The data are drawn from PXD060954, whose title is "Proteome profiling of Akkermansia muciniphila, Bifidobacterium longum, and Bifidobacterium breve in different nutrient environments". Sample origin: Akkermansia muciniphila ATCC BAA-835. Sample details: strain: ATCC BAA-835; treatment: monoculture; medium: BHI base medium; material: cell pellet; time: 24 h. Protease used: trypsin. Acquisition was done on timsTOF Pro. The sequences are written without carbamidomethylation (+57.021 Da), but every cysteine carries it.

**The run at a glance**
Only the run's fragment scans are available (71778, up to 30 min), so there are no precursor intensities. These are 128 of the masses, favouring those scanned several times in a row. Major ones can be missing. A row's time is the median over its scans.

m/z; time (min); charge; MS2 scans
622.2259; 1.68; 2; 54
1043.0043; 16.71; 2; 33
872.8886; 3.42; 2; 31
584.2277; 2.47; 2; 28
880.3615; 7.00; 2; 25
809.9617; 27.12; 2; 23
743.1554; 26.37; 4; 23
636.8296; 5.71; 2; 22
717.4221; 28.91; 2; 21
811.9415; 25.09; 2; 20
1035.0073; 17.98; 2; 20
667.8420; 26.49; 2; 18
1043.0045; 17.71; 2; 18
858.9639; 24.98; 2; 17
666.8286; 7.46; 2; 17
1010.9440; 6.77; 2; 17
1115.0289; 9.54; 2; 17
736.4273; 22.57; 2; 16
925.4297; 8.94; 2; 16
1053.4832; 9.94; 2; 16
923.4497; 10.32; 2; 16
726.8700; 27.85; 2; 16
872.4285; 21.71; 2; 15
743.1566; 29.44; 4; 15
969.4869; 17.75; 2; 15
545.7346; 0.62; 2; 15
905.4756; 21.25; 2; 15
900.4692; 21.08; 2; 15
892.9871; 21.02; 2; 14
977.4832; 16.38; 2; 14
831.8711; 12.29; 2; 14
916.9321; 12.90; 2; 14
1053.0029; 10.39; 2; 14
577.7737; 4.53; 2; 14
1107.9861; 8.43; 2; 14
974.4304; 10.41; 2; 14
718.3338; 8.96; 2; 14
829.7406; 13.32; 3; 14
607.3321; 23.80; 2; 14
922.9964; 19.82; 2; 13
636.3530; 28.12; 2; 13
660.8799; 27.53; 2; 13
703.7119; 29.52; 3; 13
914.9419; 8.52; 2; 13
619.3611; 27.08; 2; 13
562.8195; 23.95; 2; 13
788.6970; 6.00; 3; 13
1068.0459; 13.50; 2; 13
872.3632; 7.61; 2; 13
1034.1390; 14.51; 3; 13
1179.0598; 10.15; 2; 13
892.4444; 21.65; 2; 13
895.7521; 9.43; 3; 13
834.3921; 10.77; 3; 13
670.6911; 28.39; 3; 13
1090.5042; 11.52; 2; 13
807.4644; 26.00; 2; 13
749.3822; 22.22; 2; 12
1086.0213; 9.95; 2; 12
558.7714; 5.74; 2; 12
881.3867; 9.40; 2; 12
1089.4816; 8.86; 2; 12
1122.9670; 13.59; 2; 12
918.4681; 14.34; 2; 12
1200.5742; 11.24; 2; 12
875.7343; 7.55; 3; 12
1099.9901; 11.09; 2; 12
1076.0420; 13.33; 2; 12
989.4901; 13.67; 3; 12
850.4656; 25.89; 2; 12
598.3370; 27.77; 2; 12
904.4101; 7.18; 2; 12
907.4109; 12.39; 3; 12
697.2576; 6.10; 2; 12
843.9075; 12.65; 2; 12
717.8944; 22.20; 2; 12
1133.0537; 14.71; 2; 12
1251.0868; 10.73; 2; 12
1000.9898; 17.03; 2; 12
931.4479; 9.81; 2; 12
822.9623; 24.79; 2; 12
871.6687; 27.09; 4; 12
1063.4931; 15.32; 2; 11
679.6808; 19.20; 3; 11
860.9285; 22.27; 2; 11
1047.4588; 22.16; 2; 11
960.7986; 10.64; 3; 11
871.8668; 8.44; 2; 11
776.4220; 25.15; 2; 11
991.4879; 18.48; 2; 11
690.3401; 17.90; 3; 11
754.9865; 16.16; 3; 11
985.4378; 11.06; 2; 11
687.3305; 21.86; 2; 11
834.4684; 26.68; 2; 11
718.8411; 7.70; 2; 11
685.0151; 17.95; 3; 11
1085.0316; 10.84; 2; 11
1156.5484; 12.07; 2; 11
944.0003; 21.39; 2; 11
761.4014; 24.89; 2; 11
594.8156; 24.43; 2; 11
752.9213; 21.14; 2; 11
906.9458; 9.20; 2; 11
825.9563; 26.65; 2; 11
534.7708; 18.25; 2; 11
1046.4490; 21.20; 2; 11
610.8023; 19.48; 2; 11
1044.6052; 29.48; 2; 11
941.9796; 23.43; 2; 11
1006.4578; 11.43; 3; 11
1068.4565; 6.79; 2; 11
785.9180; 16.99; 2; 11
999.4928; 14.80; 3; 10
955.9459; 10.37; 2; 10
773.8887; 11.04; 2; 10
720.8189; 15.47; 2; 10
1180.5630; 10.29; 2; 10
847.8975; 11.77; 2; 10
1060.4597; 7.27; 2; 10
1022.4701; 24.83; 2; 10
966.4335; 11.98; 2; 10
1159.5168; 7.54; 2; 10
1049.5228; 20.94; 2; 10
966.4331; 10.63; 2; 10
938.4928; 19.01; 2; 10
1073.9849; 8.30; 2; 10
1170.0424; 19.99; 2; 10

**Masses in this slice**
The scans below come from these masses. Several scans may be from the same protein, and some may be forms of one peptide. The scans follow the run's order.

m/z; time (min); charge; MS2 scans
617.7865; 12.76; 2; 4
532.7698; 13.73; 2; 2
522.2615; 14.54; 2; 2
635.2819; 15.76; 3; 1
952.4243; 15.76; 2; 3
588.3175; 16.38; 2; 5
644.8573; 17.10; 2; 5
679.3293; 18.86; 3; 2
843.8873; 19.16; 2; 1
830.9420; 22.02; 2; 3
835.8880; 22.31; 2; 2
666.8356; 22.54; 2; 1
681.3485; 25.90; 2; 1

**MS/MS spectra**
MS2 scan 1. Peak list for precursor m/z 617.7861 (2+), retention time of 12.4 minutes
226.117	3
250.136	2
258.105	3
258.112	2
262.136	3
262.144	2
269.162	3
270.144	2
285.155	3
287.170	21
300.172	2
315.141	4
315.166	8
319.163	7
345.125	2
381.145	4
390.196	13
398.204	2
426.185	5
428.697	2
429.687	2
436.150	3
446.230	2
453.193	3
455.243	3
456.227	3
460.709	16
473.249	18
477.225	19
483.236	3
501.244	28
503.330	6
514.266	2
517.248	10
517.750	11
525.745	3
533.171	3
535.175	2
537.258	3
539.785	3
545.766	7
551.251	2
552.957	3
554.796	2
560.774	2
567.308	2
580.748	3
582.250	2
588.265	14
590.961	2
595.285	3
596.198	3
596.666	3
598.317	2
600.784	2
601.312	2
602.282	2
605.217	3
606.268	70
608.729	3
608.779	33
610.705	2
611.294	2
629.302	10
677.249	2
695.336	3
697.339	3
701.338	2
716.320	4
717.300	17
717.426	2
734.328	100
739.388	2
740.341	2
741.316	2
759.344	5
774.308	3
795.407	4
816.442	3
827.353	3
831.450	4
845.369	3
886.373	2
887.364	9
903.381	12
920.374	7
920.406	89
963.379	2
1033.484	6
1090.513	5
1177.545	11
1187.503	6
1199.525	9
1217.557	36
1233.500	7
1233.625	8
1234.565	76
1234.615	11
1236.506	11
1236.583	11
Assignments:
262.14,y(2)+ +DK
319.16,y(3)+ +G
390.20,y(4)+ +A
477.23,y(5)+ +S
606.27,y(6)+ +E
734.33,y(7)+ +Q
920.41,y(8)+ +W
460.71,y(8)++
1033.48,y(9)+ +L
517.25,y(9)++
1090.51,y(10)+ +G
545.77,y(10)++
1177.55,y(11)+ +S
315.17,b(4)+
501.24,b(5)+ +W
629.30,b(6)+ +Q
845.37,b(8)+ +ES
588.27,y(6)-H2O+
716.32,y(7)-H2O+
717.30,y(7)-NH3+
903.38,y(8)-NH3+
483.24,b(5)-H2O+
611.29,b(6)-H2O+
740.34,b(7)-H2O+
741.32,b(7)-NH3+
827.35,b(8)-H2O+
287.17,a(4)+
473.25,a(5)+
608.78,parent-H2O++
1234.57,parent+
258.11,int. QE
300.17,int. LW
315.14,int. WQ
517.75,y(9)++ 13C
Peptide candidates:
1. GSGLWQESAGDK - almost certain
From: Biosynthetic arginine decarboxylase (speA, B2UM33)

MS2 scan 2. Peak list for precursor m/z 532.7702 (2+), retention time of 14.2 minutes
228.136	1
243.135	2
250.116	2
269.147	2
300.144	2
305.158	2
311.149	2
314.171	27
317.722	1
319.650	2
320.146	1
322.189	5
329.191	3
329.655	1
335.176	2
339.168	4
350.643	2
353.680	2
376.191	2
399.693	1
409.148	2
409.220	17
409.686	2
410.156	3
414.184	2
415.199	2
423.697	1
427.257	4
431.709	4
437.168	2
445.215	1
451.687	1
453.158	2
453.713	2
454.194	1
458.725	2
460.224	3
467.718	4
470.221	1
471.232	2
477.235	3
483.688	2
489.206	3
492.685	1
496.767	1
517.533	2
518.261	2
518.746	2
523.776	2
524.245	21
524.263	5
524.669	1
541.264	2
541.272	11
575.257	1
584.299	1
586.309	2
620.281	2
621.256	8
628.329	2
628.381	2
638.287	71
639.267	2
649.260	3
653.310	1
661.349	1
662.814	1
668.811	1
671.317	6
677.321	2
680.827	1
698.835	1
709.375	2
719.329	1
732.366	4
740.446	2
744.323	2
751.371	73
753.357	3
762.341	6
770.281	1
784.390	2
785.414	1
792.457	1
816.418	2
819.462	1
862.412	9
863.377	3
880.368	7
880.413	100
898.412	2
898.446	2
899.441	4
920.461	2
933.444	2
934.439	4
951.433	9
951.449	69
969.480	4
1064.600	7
Assignments:
322.19,y(2)+ +FR
409.22,y(3)+ +S
524.25,y(4)+ +D
638.29,y(5)+ +N
319.65,y(5)++
751.37,y(6)+ +L
376.19,y(6)++
880.41,y(7)+ +E
951.45,y(8)+ +A
314.17,b(3)+ +IAE
427.26,b(4)+ +L
305.16,y(2)-NH3+
620.28,y(5)-H2O+
621.26,y(5)-NH3+
862.41,y(7)-H2O+
863.38,y(7)-NH3+
431.71,y(7)-H2O++
933.44,y(8)-H2O+
934.44,y(8)-NH3+
467.72,y(8)-NH3++
523.78,parent-H2O++
524.26,parent-NH3++
228.14,int. LN
243.14,int. EL
Peptide candidates:
1. IAELNDSFR - almost certain
From: Biosynthetic arginine decarboxylase (speA, B2UM33)

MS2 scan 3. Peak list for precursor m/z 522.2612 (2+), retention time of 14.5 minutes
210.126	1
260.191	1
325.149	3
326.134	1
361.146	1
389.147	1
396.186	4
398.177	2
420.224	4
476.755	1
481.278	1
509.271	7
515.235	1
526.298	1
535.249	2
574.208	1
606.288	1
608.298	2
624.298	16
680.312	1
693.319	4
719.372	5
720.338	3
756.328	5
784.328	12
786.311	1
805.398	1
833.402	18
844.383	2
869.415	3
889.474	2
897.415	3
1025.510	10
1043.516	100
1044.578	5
Assignments:
420.22,y(3)+ +CLK
535.25,y(4)+ +D
719.37,y(6)+ +AL
325.15,b(3)+ +QVD(-h2o)
396.19,b(4)+ +A
509.27,b(5)+ +L
624.30,b(6)+ +D
784.33,b(7)+ +C
897.42,b(8)+ +L
210.13,b(2)-H2O+
606.29,b(6)-H2O+
481.28,a(5)+
756.33,a(7)+
869.42,a(8)+
1043.52,parent+
389.15,int. LDC
Peptide candidates:
1. QVD(-h2o)ALDCLK - highly likely
From: Biosynthetic arginine decarboxylase (speA, B2UM33)

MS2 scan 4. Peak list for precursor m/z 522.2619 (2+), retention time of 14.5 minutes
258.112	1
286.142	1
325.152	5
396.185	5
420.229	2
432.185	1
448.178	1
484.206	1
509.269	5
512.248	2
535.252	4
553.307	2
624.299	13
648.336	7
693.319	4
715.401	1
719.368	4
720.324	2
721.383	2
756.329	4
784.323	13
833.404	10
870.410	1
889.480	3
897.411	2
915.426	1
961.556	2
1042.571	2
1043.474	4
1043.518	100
The same precursor as scan 3 and at about the same time. Recurring here: scan 3's b(4)+, b(5)+, b(6)+, b(7)+, b(8)+, y(3)+, y(4)+ and y(6)+.
Assignments:
420.23,y(3)+ +CLK
535.25,y(4)+ +D
648.34,y(5)+ +L
719.37,y(6)+ +A
325.15,b(3)+ +QVD(-h2o)
396.19,b(4)+ +A
509.27,b(5)+ +L
624.30,b(6)+ +D
784.32,b(7)+ +C
897.41,b(8)+ +L
756.33,a(7)+
1043.52,parent+
Peptide candidates:
1. QVD(-h2o)ALDCLK - highly likely
From: Biosynthetic arginine decarboxylase (speA, B2UM33)

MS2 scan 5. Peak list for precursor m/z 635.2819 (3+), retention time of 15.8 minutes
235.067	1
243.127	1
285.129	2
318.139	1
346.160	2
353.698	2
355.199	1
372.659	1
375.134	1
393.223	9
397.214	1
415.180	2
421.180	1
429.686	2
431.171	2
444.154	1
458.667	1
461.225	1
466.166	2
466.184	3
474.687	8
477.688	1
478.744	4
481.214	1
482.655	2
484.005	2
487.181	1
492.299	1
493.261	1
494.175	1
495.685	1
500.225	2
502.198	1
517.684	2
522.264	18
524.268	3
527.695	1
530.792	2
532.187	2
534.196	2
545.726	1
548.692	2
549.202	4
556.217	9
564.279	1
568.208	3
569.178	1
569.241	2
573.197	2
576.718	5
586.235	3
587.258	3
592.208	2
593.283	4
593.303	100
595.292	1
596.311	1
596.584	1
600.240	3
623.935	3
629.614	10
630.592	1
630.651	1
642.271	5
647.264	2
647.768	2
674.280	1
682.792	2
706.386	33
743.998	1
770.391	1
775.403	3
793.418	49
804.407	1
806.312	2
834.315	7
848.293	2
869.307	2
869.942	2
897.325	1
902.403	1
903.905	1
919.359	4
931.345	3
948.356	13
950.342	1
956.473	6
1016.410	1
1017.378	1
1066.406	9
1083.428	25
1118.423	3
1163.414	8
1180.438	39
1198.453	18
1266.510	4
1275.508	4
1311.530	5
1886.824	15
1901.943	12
Assignments:
393.22,y(3)+ +FAR
522.26,y(4)+ +E
593.30,y(5)+ +A
706.39,y(6)+ +I
353.70,y(6)++
793.42,y(7)+ +S
397.21,y(7)++
956.47,y(8)+ +Y
478.74,y(8)++
500.23,b(4)+
587.26,b(5)+ +S
674.28,b(6)+ +S
834.32,b(7)+ +C
948.36,b(8)+ +N
474.69,b(8)++
556.22,b(9)++ +Y
1198.45,b(10)+ +S
1311.53,b(11)+ +I
775.40,y(7)-H2O+
569.24,b(5)-H2O+
285.13,b(5)-H2O++
931.35,b(8)-NH3+
466.17,b(8)-NH3++
1180.44,b(10)-H2O+
647.26,b(11)-H2O++
647.77,b(11)-NH3++
682.79,b(12)-H2O++
629.61,parent-NH3+++
Peptide candidates:
1. TNFHSSCNYSIAEFAR - almost certain
From: Biosynthetic arginine decarboxylase (speA, B2UM33)

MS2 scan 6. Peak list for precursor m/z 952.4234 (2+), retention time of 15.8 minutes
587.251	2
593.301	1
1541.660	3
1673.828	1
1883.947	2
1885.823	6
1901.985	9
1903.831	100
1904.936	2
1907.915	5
Assignments:
593.30,y(5)+
1541.66,y(13)+
587.25,b(5)+
1903.83,parent+
Peptide candidates:
1. TNFHSSCNYSIAEFAR - about even
From: Biosynthetic arginine decarboxylase (speA, B2UM33), if the peptide is right

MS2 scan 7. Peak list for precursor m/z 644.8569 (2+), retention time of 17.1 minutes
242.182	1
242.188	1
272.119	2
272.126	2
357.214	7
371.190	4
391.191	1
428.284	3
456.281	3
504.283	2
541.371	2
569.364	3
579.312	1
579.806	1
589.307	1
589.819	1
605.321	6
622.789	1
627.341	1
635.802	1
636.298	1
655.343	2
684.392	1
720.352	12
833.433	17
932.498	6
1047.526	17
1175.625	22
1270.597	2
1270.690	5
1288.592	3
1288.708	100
Assignments:
391.19,y(3)+ +TDR
504.28,y(4)+ +L
605.32,y(5)+ +T
720.35,y(6)+ +D
833.43,y(7)+ +L
932.50,y(8)+ +V
1047.53,y(9)+ +D
1175.63,y(10)+ +K
242.19,b(2)+ +IK
357.21,b(3)+ +D
456.28,b(4)+ +V
569.36,b(5)+ +L
684.39,b(6)+ +D
579.31,y(10)-H2O++
579.81,y(10)-NH3++
428.28,a(4)+
541.37,a(5)+
1288.71,parent+
Peptide candidates:
1. IKDVLDTLTDR - almost certain
From: RNA polymerase sigma factor SigA (sigA, B2UM02)

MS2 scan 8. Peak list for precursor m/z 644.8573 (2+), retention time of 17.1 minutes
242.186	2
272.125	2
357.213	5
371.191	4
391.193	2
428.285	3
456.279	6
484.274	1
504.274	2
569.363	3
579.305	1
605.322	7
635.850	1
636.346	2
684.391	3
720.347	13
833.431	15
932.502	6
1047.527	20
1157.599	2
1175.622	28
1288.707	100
Same precursor as scan 7 and at about the same time. Shared peaks include that scan's y(3)+, y(4)+, y(5)+, y(6)+, y(7)+, y(8)+, y(9)+ and y(10)+.
Assignments:
391.19,y(3)+ +TDR
504.27,y(4)+ +L
605.32,y(5)+ +T
720.35,y(6)+ +D
833.43,y(7)+ +L
932.50,y(8)+ +V
1047.53,y(9)+ +D
1175.62,y(10)+ +K
242.19,b(2)+ +IK
357.21,b(3)+ +D
456.28,b(4)+ +V
569.36,b(5)+ +L
684.39,b(6)+ +D
1157.60,y(10)-H2O+
579.31,y(10)-H2O++
428.29,a(4)+
635.85,parent-H2O++
636.35,parent-NH3++
1288.71,parent+
Peptide candidates:
1. IKDVLDTLTDR - almost certain
From: RNA polymerase sigma factor SigA (sigA, B2UM02)

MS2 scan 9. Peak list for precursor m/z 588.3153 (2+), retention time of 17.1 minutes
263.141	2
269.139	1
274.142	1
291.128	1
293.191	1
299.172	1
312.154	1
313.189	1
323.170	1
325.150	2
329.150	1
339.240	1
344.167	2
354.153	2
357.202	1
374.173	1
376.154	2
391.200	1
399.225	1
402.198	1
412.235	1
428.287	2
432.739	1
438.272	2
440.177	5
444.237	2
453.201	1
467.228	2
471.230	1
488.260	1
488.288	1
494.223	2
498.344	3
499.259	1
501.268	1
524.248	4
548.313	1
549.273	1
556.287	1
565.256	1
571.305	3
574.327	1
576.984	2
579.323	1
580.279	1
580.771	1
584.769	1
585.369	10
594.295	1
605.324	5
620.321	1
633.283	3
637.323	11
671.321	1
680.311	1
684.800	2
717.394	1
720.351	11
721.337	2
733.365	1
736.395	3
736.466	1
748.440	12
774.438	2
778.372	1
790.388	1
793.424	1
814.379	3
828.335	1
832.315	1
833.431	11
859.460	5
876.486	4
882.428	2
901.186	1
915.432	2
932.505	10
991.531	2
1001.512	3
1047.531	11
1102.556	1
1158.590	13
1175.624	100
Relative to scan 7, the neutral mass is about 113.08 Da lighter. Recurring here: that scan's y(5)+, y(6)+, y(7)+, y(8)+ and y(9)+. Shifted by that mass: that scan's b(6)+ to 571.31 (b(5)+ here).
Assignments:
605.32,y(5)+
720.35,y(6)+ +D
833.43,y(7)+ +L
932.51,y(8)+ +V
1047.53,y(9)+ +D
571.31,b(5)+
1001.51,b(9)+
501.27,b(9)++
438.27,b(4)-H2O+
1175.62,parent+
Peptide candidates:
1. KDVLDTLTDR - almost certain
From: RNA polymerase sigma factor SigA (sigA, B2UM02)

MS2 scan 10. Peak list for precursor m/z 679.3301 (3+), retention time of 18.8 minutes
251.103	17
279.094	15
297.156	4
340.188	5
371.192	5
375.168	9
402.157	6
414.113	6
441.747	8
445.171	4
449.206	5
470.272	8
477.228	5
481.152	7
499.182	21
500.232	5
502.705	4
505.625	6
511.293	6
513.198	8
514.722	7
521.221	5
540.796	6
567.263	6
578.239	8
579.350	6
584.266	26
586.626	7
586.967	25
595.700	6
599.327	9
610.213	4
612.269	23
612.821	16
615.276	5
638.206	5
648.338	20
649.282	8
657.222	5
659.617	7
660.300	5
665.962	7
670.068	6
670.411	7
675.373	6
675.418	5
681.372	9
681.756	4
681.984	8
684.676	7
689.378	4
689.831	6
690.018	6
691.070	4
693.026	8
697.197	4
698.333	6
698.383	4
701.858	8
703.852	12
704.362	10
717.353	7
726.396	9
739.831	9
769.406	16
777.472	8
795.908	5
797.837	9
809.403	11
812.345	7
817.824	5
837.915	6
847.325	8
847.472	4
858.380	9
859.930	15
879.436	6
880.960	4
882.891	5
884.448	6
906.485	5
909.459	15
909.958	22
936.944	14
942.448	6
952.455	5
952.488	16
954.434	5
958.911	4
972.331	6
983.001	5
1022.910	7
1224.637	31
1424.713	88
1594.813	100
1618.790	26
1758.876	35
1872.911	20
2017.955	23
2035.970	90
Assignments:
500.23,y(5)+
726.40,y(7)+ +LI
952.49,y(9)+ +PE
540.80,y(10)++ +K
1224.64,y(12)+ +GS
612.82,y(12)++
648.34,y(13)++ +A
1424.71,y(14)+ +E
769.41,y(15)++ +L
1594.81,y(16)+ +G
879.44,y(17)++ +Y
1872.91,y(18)+ +D
936.94,y(18)++
279.09,b(2)+ +YD
499.18,b(4)+ +YG
612.27,b(5)+ +L
812.35,b(7)+ +EA
703.85,y(14)-H2O++
251.10,a(2)+
584.27,a(5)+
2035.97,parent+
340.19,int. PEL
371.19,int. GLEA
Peptide candidates:
1. YDYGLEAGSKPELIAAMAH - almost certain
From: Biosynthetic arginine decarboxylase (speA, B2UM33)

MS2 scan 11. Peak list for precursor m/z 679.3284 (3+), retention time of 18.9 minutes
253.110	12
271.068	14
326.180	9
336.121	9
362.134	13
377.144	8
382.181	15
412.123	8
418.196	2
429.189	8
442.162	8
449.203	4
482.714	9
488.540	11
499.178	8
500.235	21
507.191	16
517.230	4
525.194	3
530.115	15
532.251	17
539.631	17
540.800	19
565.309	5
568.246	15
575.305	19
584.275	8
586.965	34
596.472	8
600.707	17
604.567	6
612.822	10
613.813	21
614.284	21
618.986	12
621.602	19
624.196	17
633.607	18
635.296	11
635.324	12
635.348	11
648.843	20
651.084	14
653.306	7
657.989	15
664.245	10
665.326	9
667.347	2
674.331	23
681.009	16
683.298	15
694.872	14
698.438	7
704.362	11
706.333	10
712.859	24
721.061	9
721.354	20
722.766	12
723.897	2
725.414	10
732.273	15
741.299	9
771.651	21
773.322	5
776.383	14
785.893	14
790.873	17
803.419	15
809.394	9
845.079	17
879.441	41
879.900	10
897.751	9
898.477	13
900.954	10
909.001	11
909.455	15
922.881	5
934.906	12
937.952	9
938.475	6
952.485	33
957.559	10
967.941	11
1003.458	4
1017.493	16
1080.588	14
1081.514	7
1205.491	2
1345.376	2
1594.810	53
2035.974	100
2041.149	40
Same precursor as scan 10 and at about the same time. Recurring here: scan 10's b(4)+, y(5)+, y(9)+, y(10)++, y(12)++, y(16)+ and y(17)++.
Assignments:
429.19,y(4)+
500.24,y(5)+ +A
952.49,y(9)+
1080.59,y(10)+ +K
540.80,y(10)++
612.82,y(12)++ +GS
712.86,y(14)++ +EA
1594.81,y(16)+ +GL
879.44,y(17)++ +Y
442.16,b(3)+ +YDY
499.18,b(4)+ +G
741.30,b(6)+ +LE
575.31,y(11)-H2O++
2035.97,parent+
449.20,int. DYGL
Peptide candidates:
1. YDYGLEAGSKPELIAAMAH - almost certain
From: Biosynthetic arginine decarboxylase (speA, B2UM33)

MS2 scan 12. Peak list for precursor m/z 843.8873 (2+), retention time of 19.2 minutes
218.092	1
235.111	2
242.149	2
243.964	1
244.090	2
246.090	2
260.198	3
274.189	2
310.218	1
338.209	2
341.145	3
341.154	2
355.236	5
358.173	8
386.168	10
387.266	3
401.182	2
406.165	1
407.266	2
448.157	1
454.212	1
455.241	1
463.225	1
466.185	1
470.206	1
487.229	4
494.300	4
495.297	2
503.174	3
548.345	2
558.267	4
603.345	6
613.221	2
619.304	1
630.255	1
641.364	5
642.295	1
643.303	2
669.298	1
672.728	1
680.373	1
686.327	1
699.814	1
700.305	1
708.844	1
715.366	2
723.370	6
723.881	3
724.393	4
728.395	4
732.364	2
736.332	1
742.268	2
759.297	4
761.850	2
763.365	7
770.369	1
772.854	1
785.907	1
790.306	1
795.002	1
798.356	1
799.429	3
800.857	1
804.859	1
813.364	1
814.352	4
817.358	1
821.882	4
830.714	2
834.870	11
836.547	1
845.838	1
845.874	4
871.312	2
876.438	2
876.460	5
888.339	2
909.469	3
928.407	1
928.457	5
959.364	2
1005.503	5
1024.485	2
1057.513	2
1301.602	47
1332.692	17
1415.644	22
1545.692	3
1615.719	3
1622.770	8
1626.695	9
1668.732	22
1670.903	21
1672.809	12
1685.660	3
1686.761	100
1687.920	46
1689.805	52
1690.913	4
Assignments:
260.20,y(2)+ +LK
407.27,y(3)+ +F
494.30,y(4)+ +S
641.36,y(5)+ +F
728.40,y(6)+ +S
799.43,y(7)+ +A
1057.51,y(9)+ +EE
1301.60,y(11)+ +PM(ox)
1415.64,y(12)+ +N
772.85,y(13)++ +E
1615.72,y(14)+ +A
386.17,b(4)+
630.26,b(6)+ +PM(ox)
759.30,b(7)+ +E
888.34,b(8)+ +E
959.36,b(9)+ +A
642.30,y(11)-H2O++
699.81,y(12)-NH3++
466.19,b(5)-NH3+
613.22,b(6)-NH3+
742.27,b(7)-NH3+
871.31,b(8)-NH3+
358.17,a(4)+
834.87,parent-H2O++
1686.76,parent+
341.15,int. ENP
Peptide candidates:
1. AAENPM(ox)EEASFSFLK - almost certain
From: RNA polymerase sigma factor SigA (sigA, B2UM02)

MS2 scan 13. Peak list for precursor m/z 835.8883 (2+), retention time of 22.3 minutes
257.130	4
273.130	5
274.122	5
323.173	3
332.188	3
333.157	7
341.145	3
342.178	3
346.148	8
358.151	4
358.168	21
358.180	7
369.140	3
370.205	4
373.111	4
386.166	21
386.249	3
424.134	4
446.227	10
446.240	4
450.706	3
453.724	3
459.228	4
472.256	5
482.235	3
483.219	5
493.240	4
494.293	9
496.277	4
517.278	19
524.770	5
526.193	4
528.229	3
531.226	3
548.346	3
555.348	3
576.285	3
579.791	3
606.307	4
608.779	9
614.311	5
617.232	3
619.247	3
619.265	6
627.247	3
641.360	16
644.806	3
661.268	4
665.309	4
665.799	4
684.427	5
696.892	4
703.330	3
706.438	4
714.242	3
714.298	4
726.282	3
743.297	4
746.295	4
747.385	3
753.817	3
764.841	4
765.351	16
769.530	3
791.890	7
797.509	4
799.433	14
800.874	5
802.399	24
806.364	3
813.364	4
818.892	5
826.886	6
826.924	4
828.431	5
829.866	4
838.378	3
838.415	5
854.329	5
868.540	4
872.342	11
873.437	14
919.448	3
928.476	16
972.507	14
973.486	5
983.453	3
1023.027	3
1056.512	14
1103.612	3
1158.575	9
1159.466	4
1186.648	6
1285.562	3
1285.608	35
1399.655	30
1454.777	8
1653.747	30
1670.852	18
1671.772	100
Against scan 12, this peptide measures about 16.00 Da lighter. The peaks in common include that scan's b(4)+, y(4)+, y(5)+ and y(7)+. Shifted by that mass, divided by the ion's charge: scan 12's b(7)+ to 743.30, b(8)+ to 872.34, y(11)+ to 1285.61, y(12)+ to 1399.66, y(13)++ to 764.84.
Assignments:
494.29,y(4)+
641.36,y(5)+ +F
799.43,y(7)+ +AS
928.48,y(8)+ +E
1285.61,y(11)+ +PME
1399.66,y(12)+ +N
764.84,y(13)++ +E
386.17,b(4)+
483.22,b(5)+ +P
743.30,b(7)+ +ME
872.34,b(8)+ +E
369.14,b(4)-NH3+
726.28,b(7)-NH3+
854.33,b(8)-H2O+
1159.47,b(11)-H2O+
358.17,a(4)+
826.89,parent-H2O++
341.15,int. ENP
Peptide candidates:
1. AAENPMEEASFSFLK - almost certain
From: RNA polymerase sigma factor SigA (sigA, B2UM02)

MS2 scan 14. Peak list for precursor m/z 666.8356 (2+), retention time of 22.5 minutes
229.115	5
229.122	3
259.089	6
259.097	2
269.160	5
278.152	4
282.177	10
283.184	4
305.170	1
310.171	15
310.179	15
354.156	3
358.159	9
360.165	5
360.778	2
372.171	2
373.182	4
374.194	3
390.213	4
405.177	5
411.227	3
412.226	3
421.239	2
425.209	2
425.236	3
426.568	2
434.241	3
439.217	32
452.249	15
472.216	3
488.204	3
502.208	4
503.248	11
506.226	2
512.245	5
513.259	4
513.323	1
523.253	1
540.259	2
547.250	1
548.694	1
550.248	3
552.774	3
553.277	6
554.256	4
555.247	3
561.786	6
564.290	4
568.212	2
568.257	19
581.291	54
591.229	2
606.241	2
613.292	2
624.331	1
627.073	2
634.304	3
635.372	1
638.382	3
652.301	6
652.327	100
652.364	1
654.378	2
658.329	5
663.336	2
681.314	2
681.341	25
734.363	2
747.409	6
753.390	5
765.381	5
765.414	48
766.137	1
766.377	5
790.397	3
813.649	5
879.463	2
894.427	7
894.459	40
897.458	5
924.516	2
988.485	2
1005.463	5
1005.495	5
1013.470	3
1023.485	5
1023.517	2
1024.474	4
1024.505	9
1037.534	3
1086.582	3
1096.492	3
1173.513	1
Assignments:
452.25,y(4)+
581.29,y(5)+ +E
652.33,y(6)+ +A
765.41,y(7)+ +I
894.46,y(8)+ +E
1023.49,y(9)+ +E
512.25,y(9)++
561.79,y(10)++ +V
310.18,b(3)+ +(pyro)-QVV
439.22,b(4)+ +E
568.26,b(5)+ +E
681.34,b(6)+ +I
434.24,y(4)-H2O+
747.41,y(7)-H2O+
1005.50,y(9)-H2O+
503.25,y(9)-H2O++
552.77,y(10)-H2O++
553.28,y(10)-NH3++
550.25,b(5)-H2O+
663.34,b(6)-H2O+
734.36,b(7)-H2O+
282.18,a(3)+
658.33,parent-NH3++
259.09,int. EE
358.16,int. VEE
405.18,int. AEFG
Peptide candidates:
1. (pyro)-QVVEEIAEFGTK - almost certain
From: Biosynthetic arginine decarboxylase (speA, B2UM33)

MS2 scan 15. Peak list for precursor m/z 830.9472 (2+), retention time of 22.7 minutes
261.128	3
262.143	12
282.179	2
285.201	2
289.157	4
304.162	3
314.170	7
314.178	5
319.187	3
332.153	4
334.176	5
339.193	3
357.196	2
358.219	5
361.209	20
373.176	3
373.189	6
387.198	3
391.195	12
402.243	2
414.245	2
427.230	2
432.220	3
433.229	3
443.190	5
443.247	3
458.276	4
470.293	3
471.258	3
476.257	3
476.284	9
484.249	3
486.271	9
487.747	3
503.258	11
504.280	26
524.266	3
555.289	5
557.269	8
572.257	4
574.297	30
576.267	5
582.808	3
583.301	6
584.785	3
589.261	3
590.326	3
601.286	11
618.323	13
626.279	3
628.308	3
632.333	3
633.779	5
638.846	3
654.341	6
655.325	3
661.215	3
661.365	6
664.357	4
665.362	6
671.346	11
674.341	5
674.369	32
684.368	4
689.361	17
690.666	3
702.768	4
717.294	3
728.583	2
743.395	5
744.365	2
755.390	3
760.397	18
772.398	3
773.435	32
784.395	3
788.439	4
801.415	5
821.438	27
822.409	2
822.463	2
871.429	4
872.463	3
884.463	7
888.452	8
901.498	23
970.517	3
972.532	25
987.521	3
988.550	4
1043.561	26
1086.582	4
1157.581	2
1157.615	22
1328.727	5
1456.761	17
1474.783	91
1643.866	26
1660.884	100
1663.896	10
Assignments:
262.14,y(2)+ +DK
361.21,y(3)+ +V
674.37,y(6)+ +VDV
773.44,y(7)+ +V
901.50,y(8)+ +Q
972.53,y(9)+ +A
1043.56,y(10)+ +A
1157.62,y(11)+ +N
664.36,y(13)++ +GL
1474.78,y(14)+ +F
334.18,b(3)+ +SVF
391.20,b(4)+ +G
504.28,b(5)+ +L
618.32,b(6)+ +N
689.36,b(7)+ +A
760.40,b(8)+ +A
888.45,b(9)+ +Q
987.52,b(10)+ +V
1086.58,b(11)+ +V
443.25,y(4)-NH3+
884.46,y(8)-NH3+
1456.76,y(14)-H2O+
373.19,b(4)-H2O+
486.27,b(5)-H2O+
671.35,b(7)-H2O+
871.43,b(9)-NH3+
476.28,a(5)+
590.33,a(6)+
661.37,a(7)+
1660.88,parent+
304.16,int. VFG
314.17,int. VVD
432.22,int. FGLN
Peptide candidates:
1. SVFGLNAAQVVDVVDK - almost certain
From: Biosynthetic arginine decarboxylase (speA, B2UM33)

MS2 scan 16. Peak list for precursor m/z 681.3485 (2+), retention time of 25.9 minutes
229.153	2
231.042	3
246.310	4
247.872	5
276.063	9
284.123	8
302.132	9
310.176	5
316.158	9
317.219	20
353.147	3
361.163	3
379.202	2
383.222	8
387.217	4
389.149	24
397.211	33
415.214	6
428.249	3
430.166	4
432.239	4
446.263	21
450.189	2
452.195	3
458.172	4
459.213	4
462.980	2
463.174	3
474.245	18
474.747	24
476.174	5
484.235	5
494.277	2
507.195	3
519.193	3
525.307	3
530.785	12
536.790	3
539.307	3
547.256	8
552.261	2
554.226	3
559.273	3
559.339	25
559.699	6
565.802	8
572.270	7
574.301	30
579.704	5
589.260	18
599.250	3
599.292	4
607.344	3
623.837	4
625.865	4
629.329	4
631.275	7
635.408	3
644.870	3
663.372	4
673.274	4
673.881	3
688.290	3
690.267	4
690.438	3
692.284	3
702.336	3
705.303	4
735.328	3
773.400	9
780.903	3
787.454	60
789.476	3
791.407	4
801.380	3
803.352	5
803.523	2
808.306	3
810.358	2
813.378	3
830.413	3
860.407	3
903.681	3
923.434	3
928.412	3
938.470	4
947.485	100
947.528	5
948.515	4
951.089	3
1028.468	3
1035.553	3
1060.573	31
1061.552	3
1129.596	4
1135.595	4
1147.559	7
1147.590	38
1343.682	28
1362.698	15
Assignments:
317.22,y(3)+ +GLK
446.26,y(4)+ +E
559.34,y(5)+ +L
787.45,y(7)+ +DL
947.49,y(8)+ +C
474.25,y(8)++
1060.57,y(9)+ +L
530.79,y(9)++
1147.59,y(10)+ +S
574.30,y(10)++
623.84,y(11)++ +V
302.13,b(3)+ +DVS
415.21,b(4)+ +L
690.27,b(6)+ +CD
803.35,b(7)+ +L
428.25,y(4)-H2O+
1129.60,y(10)-H2O+
565.80,y(10)-NH3++
284.12,b(3)-H2O+
397.21,b(4)-H2O+
276.06,int. CD
389.15,int. LCD
476.17,int. SLCD
Peptide candidates:
1. DVSLCDLLEGLK - almost certain
From: Biosynthetic arginine decarboxylase (speA, B2UM33)

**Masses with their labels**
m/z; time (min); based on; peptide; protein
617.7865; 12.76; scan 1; GSGLWQESAGDK; speA
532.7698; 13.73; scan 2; IAELNDSFR; speA
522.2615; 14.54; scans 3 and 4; QVD(-h2o)ALDCLK; speA
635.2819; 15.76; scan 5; TNFHSSCNYSIAEFAR; speA
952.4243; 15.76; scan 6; TNFHSSCNYSIAEFAR (uncertain); speA, if the peptide is right
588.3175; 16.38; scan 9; KDVLDTLTDR; sigA
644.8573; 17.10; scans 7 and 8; IKDVLDTLTDR; sigA
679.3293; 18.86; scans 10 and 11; YDYGLEAGSKPELIAAMAH; speA
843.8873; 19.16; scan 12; AAENPM(ox)EEASFSFLK; sigA
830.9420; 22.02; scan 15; SVFGLNAAQVVDVVDK; speA
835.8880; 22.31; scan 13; AAENPMEEASFSFLK; sigA
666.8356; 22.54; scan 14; (pyro)-QVVEEIAEFGTK; speA
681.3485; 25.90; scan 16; DVSLCDLLEGLK; speA

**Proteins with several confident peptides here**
- Scans 1, 2, 3, 4, 5, 10, 11, 14, 15 and 16: 8 peptides of Biosynthetic arginine decarboxylase (speA, B2UM33). These scans cover residues 55-66, 86-94, 119-149, 217-244, 247-255 and 310-325 of its 645 residues. Scan 6 may belong here too.
- Scans 7, 8, 9, 12 and 13: 3 peptides of RNA polymerase sigma factor SigA (sigA, B2UM02). These scans cover residues 599-613 and 616-626 of its 688 residues.